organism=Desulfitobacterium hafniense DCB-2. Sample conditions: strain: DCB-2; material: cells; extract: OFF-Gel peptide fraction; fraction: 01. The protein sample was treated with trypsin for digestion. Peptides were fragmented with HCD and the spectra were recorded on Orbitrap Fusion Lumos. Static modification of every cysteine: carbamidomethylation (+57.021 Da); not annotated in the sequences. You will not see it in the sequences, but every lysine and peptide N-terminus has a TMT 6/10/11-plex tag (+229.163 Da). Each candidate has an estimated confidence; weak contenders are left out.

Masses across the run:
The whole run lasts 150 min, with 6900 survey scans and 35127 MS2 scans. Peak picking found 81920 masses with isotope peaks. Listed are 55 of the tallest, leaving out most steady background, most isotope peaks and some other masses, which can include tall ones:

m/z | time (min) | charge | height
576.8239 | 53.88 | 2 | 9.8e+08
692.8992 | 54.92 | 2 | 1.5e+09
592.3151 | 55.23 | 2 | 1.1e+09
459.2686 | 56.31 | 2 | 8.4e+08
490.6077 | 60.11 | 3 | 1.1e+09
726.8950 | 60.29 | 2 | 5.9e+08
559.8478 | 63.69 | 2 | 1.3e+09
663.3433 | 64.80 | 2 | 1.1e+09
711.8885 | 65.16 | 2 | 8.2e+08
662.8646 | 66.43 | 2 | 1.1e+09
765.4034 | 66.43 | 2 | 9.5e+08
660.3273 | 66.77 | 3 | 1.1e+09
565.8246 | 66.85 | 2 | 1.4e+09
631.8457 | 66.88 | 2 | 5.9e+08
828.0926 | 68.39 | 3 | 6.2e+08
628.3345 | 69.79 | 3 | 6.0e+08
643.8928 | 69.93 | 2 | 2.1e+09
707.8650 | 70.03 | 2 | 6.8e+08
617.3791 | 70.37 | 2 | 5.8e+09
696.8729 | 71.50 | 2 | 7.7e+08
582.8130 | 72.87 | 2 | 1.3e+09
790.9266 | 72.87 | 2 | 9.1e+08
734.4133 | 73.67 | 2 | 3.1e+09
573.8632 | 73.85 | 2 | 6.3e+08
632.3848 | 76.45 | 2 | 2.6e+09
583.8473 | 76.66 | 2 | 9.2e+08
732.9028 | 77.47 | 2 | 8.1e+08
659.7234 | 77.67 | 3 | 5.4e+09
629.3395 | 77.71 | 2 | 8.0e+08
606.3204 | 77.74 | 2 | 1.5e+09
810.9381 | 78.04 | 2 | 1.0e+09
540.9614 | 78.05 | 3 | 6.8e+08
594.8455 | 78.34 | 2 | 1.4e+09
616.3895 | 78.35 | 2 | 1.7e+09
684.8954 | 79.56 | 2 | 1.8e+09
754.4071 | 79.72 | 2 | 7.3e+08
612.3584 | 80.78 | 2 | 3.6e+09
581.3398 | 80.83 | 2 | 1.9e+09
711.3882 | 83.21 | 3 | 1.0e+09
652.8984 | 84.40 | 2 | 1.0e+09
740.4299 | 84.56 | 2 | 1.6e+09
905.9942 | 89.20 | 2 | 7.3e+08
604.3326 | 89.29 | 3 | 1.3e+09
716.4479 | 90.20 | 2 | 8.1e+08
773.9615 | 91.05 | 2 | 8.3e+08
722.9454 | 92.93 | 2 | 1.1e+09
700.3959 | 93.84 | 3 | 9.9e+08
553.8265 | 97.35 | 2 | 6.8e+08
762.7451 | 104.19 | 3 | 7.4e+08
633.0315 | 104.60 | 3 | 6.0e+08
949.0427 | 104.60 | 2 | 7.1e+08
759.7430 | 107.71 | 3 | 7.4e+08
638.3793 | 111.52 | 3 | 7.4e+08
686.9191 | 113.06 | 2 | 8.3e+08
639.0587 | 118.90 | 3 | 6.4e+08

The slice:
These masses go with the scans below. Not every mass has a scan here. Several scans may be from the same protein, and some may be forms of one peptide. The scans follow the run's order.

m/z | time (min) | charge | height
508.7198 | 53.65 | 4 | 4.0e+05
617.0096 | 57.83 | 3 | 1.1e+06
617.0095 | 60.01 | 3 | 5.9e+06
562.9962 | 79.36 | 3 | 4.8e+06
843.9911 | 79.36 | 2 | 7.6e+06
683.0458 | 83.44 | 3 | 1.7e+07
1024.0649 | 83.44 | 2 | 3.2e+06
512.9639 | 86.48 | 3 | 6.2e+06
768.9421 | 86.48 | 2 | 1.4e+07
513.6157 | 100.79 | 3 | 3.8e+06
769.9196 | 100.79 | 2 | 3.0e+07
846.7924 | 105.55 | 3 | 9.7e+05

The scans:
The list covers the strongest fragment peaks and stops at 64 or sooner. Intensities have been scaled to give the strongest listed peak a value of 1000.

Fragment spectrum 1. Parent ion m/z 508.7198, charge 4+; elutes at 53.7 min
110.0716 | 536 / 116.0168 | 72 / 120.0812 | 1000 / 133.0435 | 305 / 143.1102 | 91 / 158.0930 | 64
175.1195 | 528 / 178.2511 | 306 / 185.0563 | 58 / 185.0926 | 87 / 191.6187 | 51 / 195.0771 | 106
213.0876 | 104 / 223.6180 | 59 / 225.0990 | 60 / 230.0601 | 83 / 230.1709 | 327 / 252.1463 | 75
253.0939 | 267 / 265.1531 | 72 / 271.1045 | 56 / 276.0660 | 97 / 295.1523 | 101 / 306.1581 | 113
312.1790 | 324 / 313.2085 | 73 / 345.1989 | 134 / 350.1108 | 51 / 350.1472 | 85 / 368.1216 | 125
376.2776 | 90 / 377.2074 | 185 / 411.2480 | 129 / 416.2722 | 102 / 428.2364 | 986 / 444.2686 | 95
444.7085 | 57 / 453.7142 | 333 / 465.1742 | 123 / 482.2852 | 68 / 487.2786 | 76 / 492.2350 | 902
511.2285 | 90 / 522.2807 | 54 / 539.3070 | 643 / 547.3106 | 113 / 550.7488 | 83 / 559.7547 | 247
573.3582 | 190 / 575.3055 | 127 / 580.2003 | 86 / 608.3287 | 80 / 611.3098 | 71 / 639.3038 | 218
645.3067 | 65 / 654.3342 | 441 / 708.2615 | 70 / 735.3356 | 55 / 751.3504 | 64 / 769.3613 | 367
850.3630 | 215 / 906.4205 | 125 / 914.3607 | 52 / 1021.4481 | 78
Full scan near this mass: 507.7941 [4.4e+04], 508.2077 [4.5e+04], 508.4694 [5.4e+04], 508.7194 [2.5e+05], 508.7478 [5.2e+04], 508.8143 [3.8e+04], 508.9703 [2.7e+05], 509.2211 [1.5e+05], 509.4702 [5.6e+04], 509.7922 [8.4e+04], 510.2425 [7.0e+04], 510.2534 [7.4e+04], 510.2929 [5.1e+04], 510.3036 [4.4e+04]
Ion assignments: 175.12 = y1 +R, 312.18 = y2 +H, 411.25 = y3 +V, 482.29 = y4 +A, 539.31 = y5 +G, 654.33 = y6 +N[+0.9840], 769.36 = y7 +D, 906.42 = y8 +H, 453.71 = y8++, 1021.45 = y9 +D, 511.23 = y9++, 559.75 = y10++ +P, 377.21 = b1 +M[+15.9949], 492.24 = b2 +D, 639.30 = b3 +F, 914.36 = b5 +CD, 158.09 = y1-NH3, 295.15 = y2-NH3, 522.28 = y5-NH3, 751.35 = y7-H2O, 444.71 = y8-H2O++, 550.75 = y10-H2O++, 428.24 = b2-CH4SO, 575.31 = b3-CH4SO, 735.34 = b4-CH4SO, 850.36 = b5-CH4SO, 611.31 = a3, 185.09 = internal-DP-CO, 213.09 = internal-DP, 225.10 = internal-DH-CO, 253.09 = internal-DH, 276.07 = internal-CD, 350.15 = internal-PDH, 368.12 = internal-DHD, 465.17 = internal-DPDH, 580.20 = internal-PDHDN[+0.9840], 110.07 = H immonium, 120.08 = F immonium, 133.04 = C(cam) immonium, 230.17 = intact tag
Top hit: M[+15.9949]DFCDPDHDN[+0.9840]GAVHR [0.99]

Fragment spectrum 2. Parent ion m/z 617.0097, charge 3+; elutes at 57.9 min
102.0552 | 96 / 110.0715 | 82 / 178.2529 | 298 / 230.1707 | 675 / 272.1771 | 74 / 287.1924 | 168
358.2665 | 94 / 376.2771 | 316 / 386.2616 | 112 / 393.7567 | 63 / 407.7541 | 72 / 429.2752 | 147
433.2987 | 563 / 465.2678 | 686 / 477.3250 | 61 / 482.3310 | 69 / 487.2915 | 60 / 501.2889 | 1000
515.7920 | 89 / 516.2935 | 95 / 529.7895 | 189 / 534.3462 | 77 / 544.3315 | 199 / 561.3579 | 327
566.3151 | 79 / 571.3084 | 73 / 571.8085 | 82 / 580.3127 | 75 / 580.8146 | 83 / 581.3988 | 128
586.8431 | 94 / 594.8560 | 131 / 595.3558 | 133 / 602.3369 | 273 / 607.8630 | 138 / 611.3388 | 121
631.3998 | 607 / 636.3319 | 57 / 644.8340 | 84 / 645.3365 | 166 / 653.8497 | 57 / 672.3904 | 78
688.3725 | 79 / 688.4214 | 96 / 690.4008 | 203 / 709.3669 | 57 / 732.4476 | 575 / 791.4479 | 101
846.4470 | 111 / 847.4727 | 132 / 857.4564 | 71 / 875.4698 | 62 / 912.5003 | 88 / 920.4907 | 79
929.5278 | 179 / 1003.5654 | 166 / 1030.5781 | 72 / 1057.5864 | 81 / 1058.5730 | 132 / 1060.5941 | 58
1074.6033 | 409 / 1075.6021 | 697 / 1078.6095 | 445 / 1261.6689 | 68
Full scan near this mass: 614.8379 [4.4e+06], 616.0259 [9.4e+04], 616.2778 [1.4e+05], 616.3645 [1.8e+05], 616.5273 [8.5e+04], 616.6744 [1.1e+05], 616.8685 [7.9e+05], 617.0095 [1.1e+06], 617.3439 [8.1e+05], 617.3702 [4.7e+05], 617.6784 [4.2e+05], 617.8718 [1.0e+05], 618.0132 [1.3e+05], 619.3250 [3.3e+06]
Ion assignments: 376.28 = y1 +K, 433.30 = y2 +G, 561.36 = y3 +Q, 690.40 = y4 +E, 791.45 = y5 +T, 920.49 = y6 +E, 407.75 = b5++, 929.53 = b6 +D, 465.27 = b6++, 1058.57 = b7 +E, 529.79 = b7++, 580.31 = b8++ +T, 644.83 = b9++ +E, 358.27 = y1-H2O, 544.33 = y3-NH3, 672.39 = y4-H2O, 482.33 = b2-NH3, 581.40 = b3-NH3, 912.50 = b6-NH3, 571.31 = b8-H2O++, 1030.58 = a7, 611.34 = precursor-NH3+++, 102.06 = E immonium, 230.17 = intact tag, 571.81 = b8-H2O++ isotope, 580.81 = b8++ isotope
Top hit: RLVSEDETEQGK [0.99]

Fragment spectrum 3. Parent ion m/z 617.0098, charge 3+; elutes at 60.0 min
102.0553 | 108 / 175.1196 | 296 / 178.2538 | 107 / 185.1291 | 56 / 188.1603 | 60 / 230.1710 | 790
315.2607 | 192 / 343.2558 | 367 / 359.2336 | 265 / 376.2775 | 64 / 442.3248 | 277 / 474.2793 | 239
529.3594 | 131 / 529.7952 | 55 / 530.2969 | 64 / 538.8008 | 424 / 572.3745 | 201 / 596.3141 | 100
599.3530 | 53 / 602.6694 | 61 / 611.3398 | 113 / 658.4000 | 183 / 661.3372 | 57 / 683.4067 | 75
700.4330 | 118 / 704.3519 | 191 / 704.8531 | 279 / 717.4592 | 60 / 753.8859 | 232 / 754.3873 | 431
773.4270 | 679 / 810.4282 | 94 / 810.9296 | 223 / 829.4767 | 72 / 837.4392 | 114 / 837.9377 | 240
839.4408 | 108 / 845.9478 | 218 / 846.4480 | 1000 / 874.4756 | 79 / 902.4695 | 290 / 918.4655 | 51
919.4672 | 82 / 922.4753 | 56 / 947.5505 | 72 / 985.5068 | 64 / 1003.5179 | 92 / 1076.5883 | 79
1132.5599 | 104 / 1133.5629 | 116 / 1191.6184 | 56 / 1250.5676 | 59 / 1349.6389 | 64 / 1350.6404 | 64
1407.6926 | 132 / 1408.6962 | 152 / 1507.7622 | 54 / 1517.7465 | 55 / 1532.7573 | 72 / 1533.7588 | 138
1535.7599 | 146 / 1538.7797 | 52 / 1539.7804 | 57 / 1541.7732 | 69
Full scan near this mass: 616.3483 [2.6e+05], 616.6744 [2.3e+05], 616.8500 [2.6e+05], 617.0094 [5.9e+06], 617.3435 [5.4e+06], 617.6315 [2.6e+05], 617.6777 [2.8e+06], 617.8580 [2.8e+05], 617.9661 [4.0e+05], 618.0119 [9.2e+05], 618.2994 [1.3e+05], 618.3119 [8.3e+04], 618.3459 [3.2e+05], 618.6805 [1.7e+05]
Ion assignments: 175.12 = y1 +R, 717.46 = y4 +QGK, 359.23 = y4++, 947.55 = y6 +TE, 474.28 = y6++, 1076.59 = y7 +E, 538.80 = y7++, 1191.62 = y8 +D, 596.31 = y8++, 1407.69 = y10 +SE, 704.35 = y10++, 753.89 = y11++ +V, 343.26 = b1 +L, 442.32 = b2 +V, 529.36 = b3 +S, 658.40 = b4 +E, 773.43 = b5 +D, 902.47 = b6 +E, 1003.52 = b7 +T, 1132.56 = b8 +E, 572.37 = y3-NH3, 700.43 = y4-NH3, 829.48 = y5-NH3, 529.80 = y7-H2O++, 985.51 = b7-H2O, 315.26 = a1, 874.48 = a6, 611.34 = precursor-NH3+++, 102.06 = E immonium, 230.17 = intact tag, 530.30 = y7-H2O++ isotope, 704.85 = y10++ isotope, 1133.56 = b8 isotope, 1408.70 = y10 isotope
Top hit: LVSEDETEQGKR [0.99]

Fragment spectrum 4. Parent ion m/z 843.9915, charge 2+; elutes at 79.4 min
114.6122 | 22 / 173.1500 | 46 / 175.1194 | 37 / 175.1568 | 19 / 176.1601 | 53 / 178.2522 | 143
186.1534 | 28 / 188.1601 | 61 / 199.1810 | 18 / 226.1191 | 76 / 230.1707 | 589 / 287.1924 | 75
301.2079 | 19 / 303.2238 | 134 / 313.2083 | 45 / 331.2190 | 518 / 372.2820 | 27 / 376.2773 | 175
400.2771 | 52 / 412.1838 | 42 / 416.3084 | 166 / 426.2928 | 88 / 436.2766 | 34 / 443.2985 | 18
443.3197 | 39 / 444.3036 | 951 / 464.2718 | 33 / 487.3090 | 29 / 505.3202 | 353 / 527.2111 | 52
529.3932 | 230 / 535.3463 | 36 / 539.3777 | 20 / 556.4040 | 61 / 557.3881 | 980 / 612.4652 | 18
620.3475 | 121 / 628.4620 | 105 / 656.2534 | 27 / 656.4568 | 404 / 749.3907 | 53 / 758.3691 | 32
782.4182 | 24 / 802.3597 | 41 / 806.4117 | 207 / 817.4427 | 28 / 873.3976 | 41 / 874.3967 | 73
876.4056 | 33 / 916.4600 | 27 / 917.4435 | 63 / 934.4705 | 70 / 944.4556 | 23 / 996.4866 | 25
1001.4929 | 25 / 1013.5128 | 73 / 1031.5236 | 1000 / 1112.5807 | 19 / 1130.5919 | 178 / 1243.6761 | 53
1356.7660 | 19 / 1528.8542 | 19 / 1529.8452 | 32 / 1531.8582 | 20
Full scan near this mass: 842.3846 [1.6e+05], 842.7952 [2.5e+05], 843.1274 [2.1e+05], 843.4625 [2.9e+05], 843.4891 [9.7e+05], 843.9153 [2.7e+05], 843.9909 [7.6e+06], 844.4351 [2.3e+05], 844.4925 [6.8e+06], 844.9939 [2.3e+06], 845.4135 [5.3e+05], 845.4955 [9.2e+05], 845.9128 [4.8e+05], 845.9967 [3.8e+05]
Ion assignments: 376.28 = y1 +K, 505.32 = y2 +E, 620.35 = y3 +D, 749.39 = y4 +E, 806.41 = y5 +G, 934.47 = y6 +Q, 1031.52 = y7 +P, 1130.59 = y8 +V, 1243.68 = y9 +I, 1356.77 = y10 +L, 331.22 = b1 +T, 444.30 = b2 +L, 557.39 = b3 +I, 656.46 = b4 +V, 487.31 = y2-H2O, 916.46 = y6-H2O, 917.44 = y6-NH3, 1013.51 = y7-H2O, 1112.58 = y8-H2O, 426.29 = b2-H2O, 539.38 = b3-H2O, 303.22 = a1, 416.31 = a2, 529.39 = a3, 628.46 = a4, 226.12 = internal-PQ, 412.18 = internal-PQGE, 527.21 = internal-PQGED, 656.25 = internal-PQGEDE, 230.17 = intact tag
Top hit: TLIVPQGEDEK [0.99]

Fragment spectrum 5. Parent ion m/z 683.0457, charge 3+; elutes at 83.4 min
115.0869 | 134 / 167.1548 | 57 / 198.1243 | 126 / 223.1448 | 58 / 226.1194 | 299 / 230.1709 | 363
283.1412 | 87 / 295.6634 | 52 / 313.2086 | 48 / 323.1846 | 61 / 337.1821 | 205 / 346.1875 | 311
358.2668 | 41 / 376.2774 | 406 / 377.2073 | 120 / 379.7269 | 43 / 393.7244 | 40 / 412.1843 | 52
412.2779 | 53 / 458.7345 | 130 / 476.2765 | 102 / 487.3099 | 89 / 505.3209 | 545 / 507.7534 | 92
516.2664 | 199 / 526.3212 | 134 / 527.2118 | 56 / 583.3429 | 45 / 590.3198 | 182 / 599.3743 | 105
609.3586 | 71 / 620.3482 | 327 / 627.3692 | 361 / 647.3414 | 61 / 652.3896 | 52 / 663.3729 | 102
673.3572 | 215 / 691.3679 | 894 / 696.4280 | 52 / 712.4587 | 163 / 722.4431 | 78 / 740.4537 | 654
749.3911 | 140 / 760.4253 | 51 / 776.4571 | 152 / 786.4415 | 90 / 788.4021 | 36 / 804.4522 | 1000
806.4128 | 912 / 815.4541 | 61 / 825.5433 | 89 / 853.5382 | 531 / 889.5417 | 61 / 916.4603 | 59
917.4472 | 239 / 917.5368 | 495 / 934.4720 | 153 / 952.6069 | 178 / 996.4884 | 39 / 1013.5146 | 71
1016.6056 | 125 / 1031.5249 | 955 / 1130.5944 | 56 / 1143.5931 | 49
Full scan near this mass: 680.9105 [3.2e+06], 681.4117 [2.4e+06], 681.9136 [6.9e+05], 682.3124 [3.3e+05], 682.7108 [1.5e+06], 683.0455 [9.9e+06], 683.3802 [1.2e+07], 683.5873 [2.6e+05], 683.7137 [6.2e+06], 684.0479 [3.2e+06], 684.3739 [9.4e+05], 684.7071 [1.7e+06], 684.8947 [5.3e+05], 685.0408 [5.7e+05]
Compared with scan 4, the neutral mass is about 360.15 Da heavier. Recurring here: scan 4's y1, y2, y3, y4, y5, y6, y7 and y8. Shifted by that mass: scan 4's b1 to 691.37 (b4 here), b2 to 804.45 (b5 here), b3 to 917.54 (b6 here), b4 to 1016.61 (b7 here).
Ion assignments: 376.28 = y1 +K, 505.32 = y2 +E, 620.35 = y3 +D, 749.39 = y4 +E, 806.41 = y5 +G, 934.47 = y6 +Q, 1031.52 = y7 +P, 516.27 = y7++, 1130.59 = y8 +V, 377.21 = b1 +M[+15.9949], 476.28 = b2 +V, 590.32 = b3 +N, 691.37 = b4 +T, 804.45 = b5 +L, 917.54 = b6 +I, 1016.61 = b7 +V, 358.27 = y1-H2O, 487.31 = y2-H2O, 788.40 = y5-H2O, 916.46 = y6-H2O, 917.45 = y6-NH3, 458.73 = y6-H2O++, 1013.51 = y7-H2O, 507.75 = y7-NH3++, 412.28 = b2-CH4SO, 526.32 = b3-CH4SO, 627.37 = b4-CH4SO, 673.36 = b4-H2O, 740.45 = b5-CH4SO, 853.54 = b6-CH4SO, 952.61 = b7-CH4SO, 663.37 = a4, 776.46 = a5, 889.54 = a6, 198.12 = internal-PQ-CO, 226.12 = internal-PQ, 283.14 = internal-PQG, 412.18 = internal-PQGE, 527.21 = internal-PQGED, 230.17 = intact tag
Top hit: M[+15.9949]VNTLIVPQGEDEK [0.99]

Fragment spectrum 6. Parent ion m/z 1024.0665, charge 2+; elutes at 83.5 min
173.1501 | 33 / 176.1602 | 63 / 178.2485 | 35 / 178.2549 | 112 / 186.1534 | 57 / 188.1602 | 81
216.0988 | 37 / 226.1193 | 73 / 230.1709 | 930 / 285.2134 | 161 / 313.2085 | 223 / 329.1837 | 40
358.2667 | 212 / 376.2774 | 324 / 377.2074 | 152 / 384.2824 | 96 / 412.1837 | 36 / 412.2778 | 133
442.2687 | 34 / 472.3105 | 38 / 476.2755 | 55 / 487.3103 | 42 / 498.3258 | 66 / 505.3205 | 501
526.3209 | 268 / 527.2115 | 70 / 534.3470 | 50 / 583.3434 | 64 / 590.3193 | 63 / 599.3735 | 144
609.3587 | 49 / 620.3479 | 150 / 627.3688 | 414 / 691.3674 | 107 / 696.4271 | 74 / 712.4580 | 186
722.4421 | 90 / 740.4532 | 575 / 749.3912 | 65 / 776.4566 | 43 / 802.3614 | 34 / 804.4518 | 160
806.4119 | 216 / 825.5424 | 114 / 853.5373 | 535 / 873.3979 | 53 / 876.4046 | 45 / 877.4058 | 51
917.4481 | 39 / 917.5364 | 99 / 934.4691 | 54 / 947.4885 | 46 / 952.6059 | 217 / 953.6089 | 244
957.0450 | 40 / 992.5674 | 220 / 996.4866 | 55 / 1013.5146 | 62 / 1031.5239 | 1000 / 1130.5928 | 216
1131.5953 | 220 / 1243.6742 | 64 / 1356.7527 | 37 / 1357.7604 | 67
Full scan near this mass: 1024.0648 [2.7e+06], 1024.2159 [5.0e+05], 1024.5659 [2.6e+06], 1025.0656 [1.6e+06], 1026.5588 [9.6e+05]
Same neutral mass as scan 5, at another charge and at about the same time. Recurring here: that scan's y1, y2, y3, y4, y5, y6, y7 and y8.
Ion assignments: 376.28 = y1 +K, 505.32 = y2 +E, 620.35 = y3 +D, 749.39 = y4 +E, 806.41 = y5 +G, 934.47 = y6 +Q, 1031.52 = y7 +P, 1130.59 = y8 +V, 1243.67 = y9 +I, 1356.75 = y10 +L, 377.21 = b1 +M[+15.9949], 476.28 = b2 +V, 590.32 = b3 +N, 691.37 = b4 +T, 804.45 = b5 +L, 917.54 = b6 +I, 358.27 = y1-H2O, 487.31 = y2-H2O, 917.45 = y6-NH3, 1013.51 = y7-H2O, 412.28 = b2-CH4SO, 526.32 = b3-CH4SO, 627.37 = b4-CH4SO, 740.45 = b5-CH4SO, 853.54 = b6-CH4SO, 952.61 = b7-CH4SO, 776.46 = a5, 329.18 = internal-NTL, 412.18 = internal-PQGE, 442.27 = internal-NTLI, 527.21 = internal-PQGED, 230.17 = intact tag, 953.61 = b7-CH4SO isotope, 1131.60 = y8 isotope
Top hit: M[+15.9949]VNTLIVPQGEDEK [0.99]

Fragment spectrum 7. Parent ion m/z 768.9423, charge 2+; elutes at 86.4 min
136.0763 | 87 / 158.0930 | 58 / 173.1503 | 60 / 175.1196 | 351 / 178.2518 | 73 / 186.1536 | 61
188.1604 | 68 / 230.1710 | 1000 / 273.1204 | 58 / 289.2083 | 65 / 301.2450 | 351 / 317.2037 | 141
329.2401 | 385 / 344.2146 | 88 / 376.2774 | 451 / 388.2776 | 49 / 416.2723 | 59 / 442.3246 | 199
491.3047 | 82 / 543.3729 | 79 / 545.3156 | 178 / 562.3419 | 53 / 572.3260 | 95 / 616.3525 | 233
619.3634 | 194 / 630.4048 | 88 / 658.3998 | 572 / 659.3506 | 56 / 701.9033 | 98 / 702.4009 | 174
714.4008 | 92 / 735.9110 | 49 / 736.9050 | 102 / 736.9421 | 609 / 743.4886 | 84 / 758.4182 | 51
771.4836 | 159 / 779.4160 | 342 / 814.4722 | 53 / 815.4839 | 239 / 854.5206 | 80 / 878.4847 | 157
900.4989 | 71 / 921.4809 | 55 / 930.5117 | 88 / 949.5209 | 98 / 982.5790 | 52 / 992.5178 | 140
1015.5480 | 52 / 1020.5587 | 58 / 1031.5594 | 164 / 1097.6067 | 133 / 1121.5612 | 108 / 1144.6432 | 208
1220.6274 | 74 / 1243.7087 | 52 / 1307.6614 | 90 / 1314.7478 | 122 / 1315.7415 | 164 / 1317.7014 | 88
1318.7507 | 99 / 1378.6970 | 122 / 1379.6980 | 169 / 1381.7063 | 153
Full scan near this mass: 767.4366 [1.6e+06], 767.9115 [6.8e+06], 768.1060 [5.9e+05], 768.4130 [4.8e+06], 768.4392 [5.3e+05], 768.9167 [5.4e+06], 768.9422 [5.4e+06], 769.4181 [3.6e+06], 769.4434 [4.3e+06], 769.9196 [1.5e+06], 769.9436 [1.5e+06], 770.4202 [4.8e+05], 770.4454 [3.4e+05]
Ion assignments: 376.28 = y1 +K, 491.30 = y2 +D, 562.34 = y3 +A, 619.36 = y4 +G, 329.24 = b1 +V, 442.32 = b2 +L, 543.37 = b3 +T, 658.40 = b4 +D, 771.48 = b5 +L, 545.32 = y3-NH3, 702.40 = y5-CH4SO, 815.48 = y6-CH4SO, 930.51 = y7-CH4SO, 1031.56 = y8-CH4SO, 1144.64 = y9-CH4SO, 854.52 = b6-CH4SO, 982.58 = b8-CH4SO, 1097.61 = b9-CH4SO, 301.25 = a1, 630.40 = a4, 743.49 = a5, 736.94 = precursor-CH4SO++, 230.17 = intact tag
Top hit: VLTDLM[+15.9949]GADK [0.99]
Likely also present: SVEAYVAANIDR, 2+, precursor 768.92. Ions: 175.12 = y1, 416.27 = b2, 616.35 = b4, 659.35 = y6, 758.42 = y7, 779.42 = b5, 878.48 = b6, 921.48 = y8, 949.52 = b7, 992.52 = y9, 1020.56 = b8, 1121.56 = y10, 1220.63 = y11

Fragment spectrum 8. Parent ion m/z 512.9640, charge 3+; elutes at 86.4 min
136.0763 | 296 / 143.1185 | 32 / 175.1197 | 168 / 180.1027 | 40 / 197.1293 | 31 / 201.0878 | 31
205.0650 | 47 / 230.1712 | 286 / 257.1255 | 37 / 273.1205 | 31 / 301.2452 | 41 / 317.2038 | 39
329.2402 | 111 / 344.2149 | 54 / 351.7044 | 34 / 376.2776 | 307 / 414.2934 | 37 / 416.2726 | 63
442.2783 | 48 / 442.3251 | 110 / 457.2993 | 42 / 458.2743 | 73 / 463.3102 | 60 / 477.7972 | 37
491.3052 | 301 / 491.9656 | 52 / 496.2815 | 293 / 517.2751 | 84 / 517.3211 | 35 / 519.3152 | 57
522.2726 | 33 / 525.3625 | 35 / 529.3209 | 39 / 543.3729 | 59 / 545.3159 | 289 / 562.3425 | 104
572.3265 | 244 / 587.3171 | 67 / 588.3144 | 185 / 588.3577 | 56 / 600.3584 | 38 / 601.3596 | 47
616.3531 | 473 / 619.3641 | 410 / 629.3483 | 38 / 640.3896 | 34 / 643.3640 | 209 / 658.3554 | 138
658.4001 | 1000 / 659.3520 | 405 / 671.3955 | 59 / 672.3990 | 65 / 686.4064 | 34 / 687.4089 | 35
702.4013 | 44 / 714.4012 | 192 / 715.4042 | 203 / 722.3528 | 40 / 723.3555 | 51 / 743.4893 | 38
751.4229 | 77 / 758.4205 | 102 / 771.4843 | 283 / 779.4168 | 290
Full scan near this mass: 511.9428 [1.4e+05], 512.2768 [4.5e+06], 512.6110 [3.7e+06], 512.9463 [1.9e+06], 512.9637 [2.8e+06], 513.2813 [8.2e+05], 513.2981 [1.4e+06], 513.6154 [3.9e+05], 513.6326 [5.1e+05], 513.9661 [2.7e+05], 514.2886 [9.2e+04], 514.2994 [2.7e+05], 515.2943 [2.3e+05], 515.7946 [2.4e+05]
Same neutral mass as scan 7, at another charge and at about the same time. Shared peaks include scan 7's b2, b3, b4, b5, y1, y2, y3 and y4.
Ion assignments: 376.28 = y1 +K, 491.31 = y2 +D, 562.34 = y3 +A, 619.36 = y4 +G, 329.24 = b1 +V, 442.33 = b2 +L, 543.37 = b3 +T, 658.40 = b4 +D, 771.48 = b5 +L, 545.32 = y3-NH3, 601.36 = y4-H2O, 702.40 = y5-CH4SO, 525.36 = b3-H2O, 640.39 = b4-H2O, 301.25 = a1, 743.49 = a5, 230.17 = intact tag
Top hit: VLTDLM[+15.9949]GADK [0.99]
Likely also present: SVEAYVAANIDR, 3+, precursor 512.95. Ions: 175.12 = y1, 416.27 = b2, 517.28 = y4, 588.31 = y5, 616.35 = b4, 659.35 = y6, 758.42 = y7, 779.42 = b5

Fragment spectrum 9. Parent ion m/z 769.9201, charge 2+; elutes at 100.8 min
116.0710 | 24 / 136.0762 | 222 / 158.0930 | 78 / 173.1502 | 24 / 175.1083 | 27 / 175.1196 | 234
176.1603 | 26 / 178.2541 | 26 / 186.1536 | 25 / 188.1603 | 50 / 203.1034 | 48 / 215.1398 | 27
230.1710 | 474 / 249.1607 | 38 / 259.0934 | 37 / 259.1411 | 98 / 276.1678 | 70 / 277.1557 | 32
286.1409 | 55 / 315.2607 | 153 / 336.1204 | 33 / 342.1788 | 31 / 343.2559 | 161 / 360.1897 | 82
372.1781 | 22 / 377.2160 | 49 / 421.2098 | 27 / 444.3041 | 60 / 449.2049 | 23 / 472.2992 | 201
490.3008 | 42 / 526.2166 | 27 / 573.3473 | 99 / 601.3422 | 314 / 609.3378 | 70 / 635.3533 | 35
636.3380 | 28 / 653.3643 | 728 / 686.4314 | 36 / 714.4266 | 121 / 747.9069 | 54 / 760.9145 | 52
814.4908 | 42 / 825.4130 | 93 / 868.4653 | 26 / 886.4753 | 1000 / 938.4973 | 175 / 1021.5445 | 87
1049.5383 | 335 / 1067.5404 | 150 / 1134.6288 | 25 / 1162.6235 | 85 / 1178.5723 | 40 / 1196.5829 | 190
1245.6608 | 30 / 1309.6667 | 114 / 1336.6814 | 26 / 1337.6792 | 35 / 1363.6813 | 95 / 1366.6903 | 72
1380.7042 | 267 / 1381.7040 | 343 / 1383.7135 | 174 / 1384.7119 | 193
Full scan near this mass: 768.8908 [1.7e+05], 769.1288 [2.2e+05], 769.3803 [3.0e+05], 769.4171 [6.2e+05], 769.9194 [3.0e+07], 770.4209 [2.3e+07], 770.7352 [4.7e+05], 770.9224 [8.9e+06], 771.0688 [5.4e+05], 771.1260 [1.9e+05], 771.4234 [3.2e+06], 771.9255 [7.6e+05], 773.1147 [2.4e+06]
Ion assignments: 175.12 = y1 +R, 276.17 = y2 +T, 377.22 = y3 +T, 490.30 = y4 +L, 653.36 = y5 +Y, 825.41 = y7 +GD, 938.50 = y8 +L, 1067.54 = y9 +E, 1196.58 = y10 +E, 343.26 = b1 +L, 472.30 = b2 +E, 601.34 = b3 +E, 714.43 = b4 +L, 886.48 = b6 +GD, 1049.54 = b7 +Y, 1162.62 = b8 +L, 158.09 = y1-NH3, 259.14 = y2-NH3, 360.19 = y3-NH3, 635.35 = y5-H2O, 636.34 = y5-NH3, 1178.57 = y10-H2O, 868.47 = b6-H2O, 1245.66 = b9-H2O, 315.26 = a1, 444.30 = a2, 573.35 = a3, 686.43 = a4, 1021.54 = a7, 1134.63 = a8, 760.91 = precursor-H2O++, 175.11 = internal-TT-CO, 203.10 = internal-TT, 215.14 = internal-LT, 249.16 = internal-YL-CO, 259.09 = internal-EE, 277.16 = internal-YL, 286.14 = internal-LGD, 336.12 = internal-GDY, 372.18 = internal-EEL, 449.20 = internal-LGDY, 136.08 = Y immonium, 230.17 = intact tag
Top hit: LEELGDYLTTR [0.99]

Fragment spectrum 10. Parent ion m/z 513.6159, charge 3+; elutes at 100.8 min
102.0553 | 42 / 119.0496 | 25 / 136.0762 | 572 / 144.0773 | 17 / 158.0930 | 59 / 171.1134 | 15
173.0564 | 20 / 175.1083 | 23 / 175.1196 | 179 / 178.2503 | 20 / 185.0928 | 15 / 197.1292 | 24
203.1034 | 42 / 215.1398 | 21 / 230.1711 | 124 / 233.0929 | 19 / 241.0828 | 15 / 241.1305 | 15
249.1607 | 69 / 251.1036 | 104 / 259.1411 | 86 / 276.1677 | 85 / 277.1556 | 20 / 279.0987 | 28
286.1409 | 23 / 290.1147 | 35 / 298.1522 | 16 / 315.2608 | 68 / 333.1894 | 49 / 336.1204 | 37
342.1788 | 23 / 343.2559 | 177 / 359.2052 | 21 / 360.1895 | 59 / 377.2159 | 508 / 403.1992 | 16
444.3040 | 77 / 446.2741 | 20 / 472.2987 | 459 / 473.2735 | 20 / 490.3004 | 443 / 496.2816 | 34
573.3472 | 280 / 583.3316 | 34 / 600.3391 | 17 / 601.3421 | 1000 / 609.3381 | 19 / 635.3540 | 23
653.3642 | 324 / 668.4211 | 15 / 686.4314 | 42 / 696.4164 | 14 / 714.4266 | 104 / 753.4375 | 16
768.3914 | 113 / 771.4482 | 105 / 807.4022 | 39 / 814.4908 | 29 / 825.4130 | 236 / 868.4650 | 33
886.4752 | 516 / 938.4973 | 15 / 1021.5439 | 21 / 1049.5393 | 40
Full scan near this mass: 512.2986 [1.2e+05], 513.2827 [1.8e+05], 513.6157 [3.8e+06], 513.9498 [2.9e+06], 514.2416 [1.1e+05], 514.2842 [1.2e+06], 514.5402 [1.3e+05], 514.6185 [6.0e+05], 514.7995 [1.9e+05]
The same neutral mass as scan 9, in a different charge state and at about the same time. The peaks in common include that scan's b7, y1, y2, y3, y4, y5, y7 and y8.
Ion assignments: 175.12 = y1 +R, 276.17 = y2 +T, 377.22 = y3 +T, 490.30 = y4 +L, 653.36 = y5 +Y, 768.39 = y6 +D, 825.41 = y7 +G, 938.50 = y8 +L, 343.26 = b1 +L, 472.30 = b2 +E, 601.34 = b3 +E, 714.43 = b4 +L, 771.45 = b5 +G, 886.48 = b6 +D, 1049.54 = b7 +Y, 158.09 = y1-NH3, 259.14 = y2-NH3, 359.21 = y3-H2O, 360.19 = y3-NH3, 473.27 = y4-NH3, 635.35 = y5-H2O, 807.40 = y7-H2O, 583.33 = b3-H2O, 696.42 = b4-H2O, 753.44 = b5-H2O, 868.47 = b6-H2O, 315.26 = a1, 444.30 = a2, 573.35 = a3, 686.43 = a4, 1021.54 = a7, 171.11 = internal-LG, 173.06 = internal-GD, 175.11 = internal-TT-CO, 185.09 = internal-TT-H2O, 197.13 = internal-LT-H2O, 203.10 = internal-TT, 215.14 = internal-LT, 249.16 = internal-YL-CO, 251.10 = internal-DY-CO, 277.16 = internal-YL, 279.10 = internal-DY, 286.14 = internal-LGD, 336.12 = internal-GDY, 102.06 = E immonium, 136.08 = Y immonium, 230.17 = intact tag
Top hit: LEELGDYLTTR [0.99]

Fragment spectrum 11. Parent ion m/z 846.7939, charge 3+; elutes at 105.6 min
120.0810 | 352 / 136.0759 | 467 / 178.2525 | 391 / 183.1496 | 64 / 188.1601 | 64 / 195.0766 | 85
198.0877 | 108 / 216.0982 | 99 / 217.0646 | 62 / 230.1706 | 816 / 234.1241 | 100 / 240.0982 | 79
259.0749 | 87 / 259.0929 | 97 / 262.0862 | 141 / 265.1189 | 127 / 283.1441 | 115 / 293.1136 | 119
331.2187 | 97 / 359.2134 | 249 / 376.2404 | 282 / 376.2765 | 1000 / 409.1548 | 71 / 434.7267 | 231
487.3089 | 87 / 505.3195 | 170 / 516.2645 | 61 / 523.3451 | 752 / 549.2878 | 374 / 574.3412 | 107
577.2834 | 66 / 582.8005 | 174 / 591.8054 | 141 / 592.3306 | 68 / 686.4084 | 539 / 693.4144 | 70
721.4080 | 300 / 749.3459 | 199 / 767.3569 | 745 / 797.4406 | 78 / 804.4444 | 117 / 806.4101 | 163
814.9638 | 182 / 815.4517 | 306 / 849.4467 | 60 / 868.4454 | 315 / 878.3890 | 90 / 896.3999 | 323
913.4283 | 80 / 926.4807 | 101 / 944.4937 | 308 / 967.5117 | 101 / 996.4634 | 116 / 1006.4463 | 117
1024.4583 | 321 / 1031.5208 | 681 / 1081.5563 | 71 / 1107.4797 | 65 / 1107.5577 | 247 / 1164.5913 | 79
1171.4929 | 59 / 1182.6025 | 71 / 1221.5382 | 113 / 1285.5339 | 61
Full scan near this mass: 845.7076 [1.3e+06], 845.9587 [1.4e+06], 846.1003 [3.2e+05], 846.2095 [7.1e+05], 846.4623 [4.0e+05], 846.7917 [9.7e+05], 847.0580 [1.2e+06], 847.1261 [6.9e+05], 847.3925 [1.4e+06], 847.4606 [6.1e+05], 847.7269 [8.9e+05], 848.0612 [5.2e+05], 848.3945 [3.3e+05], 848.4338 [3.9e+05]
Compared with scan 6, this peptide measures about 491.24 Da heavier. The peaks in common include scan 6's y1, y2, y5 and y7. Shifted by that mass: scan 6's b1 to 868.45 (b6 here), b2 to 967.51 (b7 here), b3 to 1081.56 (b8 here), b4 to 1182.60 (b9 here).
Ion assignments: 376.28 = y1 +K, 505.32 = y2 +E, 806.41 = y5 +GED, 1031.52 = y7 +PQ, 516.26 = y7++, 487.31 = b3 +GLS, 574.34 = b4 +S, 721.41 = b5 +F, 868.45 = b6 +M[+15.9949], 967.51 = b7 +V, 1081.56 = b8 +N, 1182.60 = b9 +T, 804.44 = b6-CH4SO, 1164.59 = b9-H2O, 693.41 = a5, 120.08 = F immonium, 230.17 = intact tag
Top hit: GLSSFM[+15.9949]VNTLIVPQGEDEK [0.99]

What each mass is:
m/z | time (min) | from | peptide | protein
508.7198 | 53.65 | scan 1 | M[+15.9949]DFCDPDHDN[+0.9840]GAVHR | Ferrous iron transport protein B (B8G0U1)
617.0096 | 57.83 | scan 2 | RLVSEDETEQGK | aroB
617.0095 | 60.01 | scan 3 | LVSEDETEQGKR | aroB
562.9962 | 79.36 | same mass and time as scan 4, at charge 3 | TLIVPQGEDEK | aroB
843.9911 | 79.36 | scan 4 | TLIVPQGEDEK | aroB
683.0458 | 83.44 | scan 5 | M[+15.9949]VNTLIVPQGEDEK | aroB
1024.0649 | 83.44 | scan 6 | M[+15.9949]VNTLIVPQGEDEK | aroB
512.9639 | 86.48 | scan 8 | VLTDLM[+15.9949]GADK | aroB
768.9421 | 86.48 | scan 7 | VLTDLM[+15.9949]GADK | aroB
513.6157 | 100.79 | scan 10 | LEELGDYLTTR | aroB
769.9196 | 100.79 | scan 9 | LEELGDYLTTR | aroB
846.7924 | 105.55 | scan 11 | GLSSFM[+15.9949]VNTLIVPQGEDEK | aroB

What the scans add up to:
- Scans 2, 3, 4, 5, 6, 7, 8, 9, 10 and 11: 7 peptides of 3-dehydroquinate synthase (aroB, B8FQ90). These scans cover residues 22-32, 58-76, 228-240 and 313-322 of its 360 residues.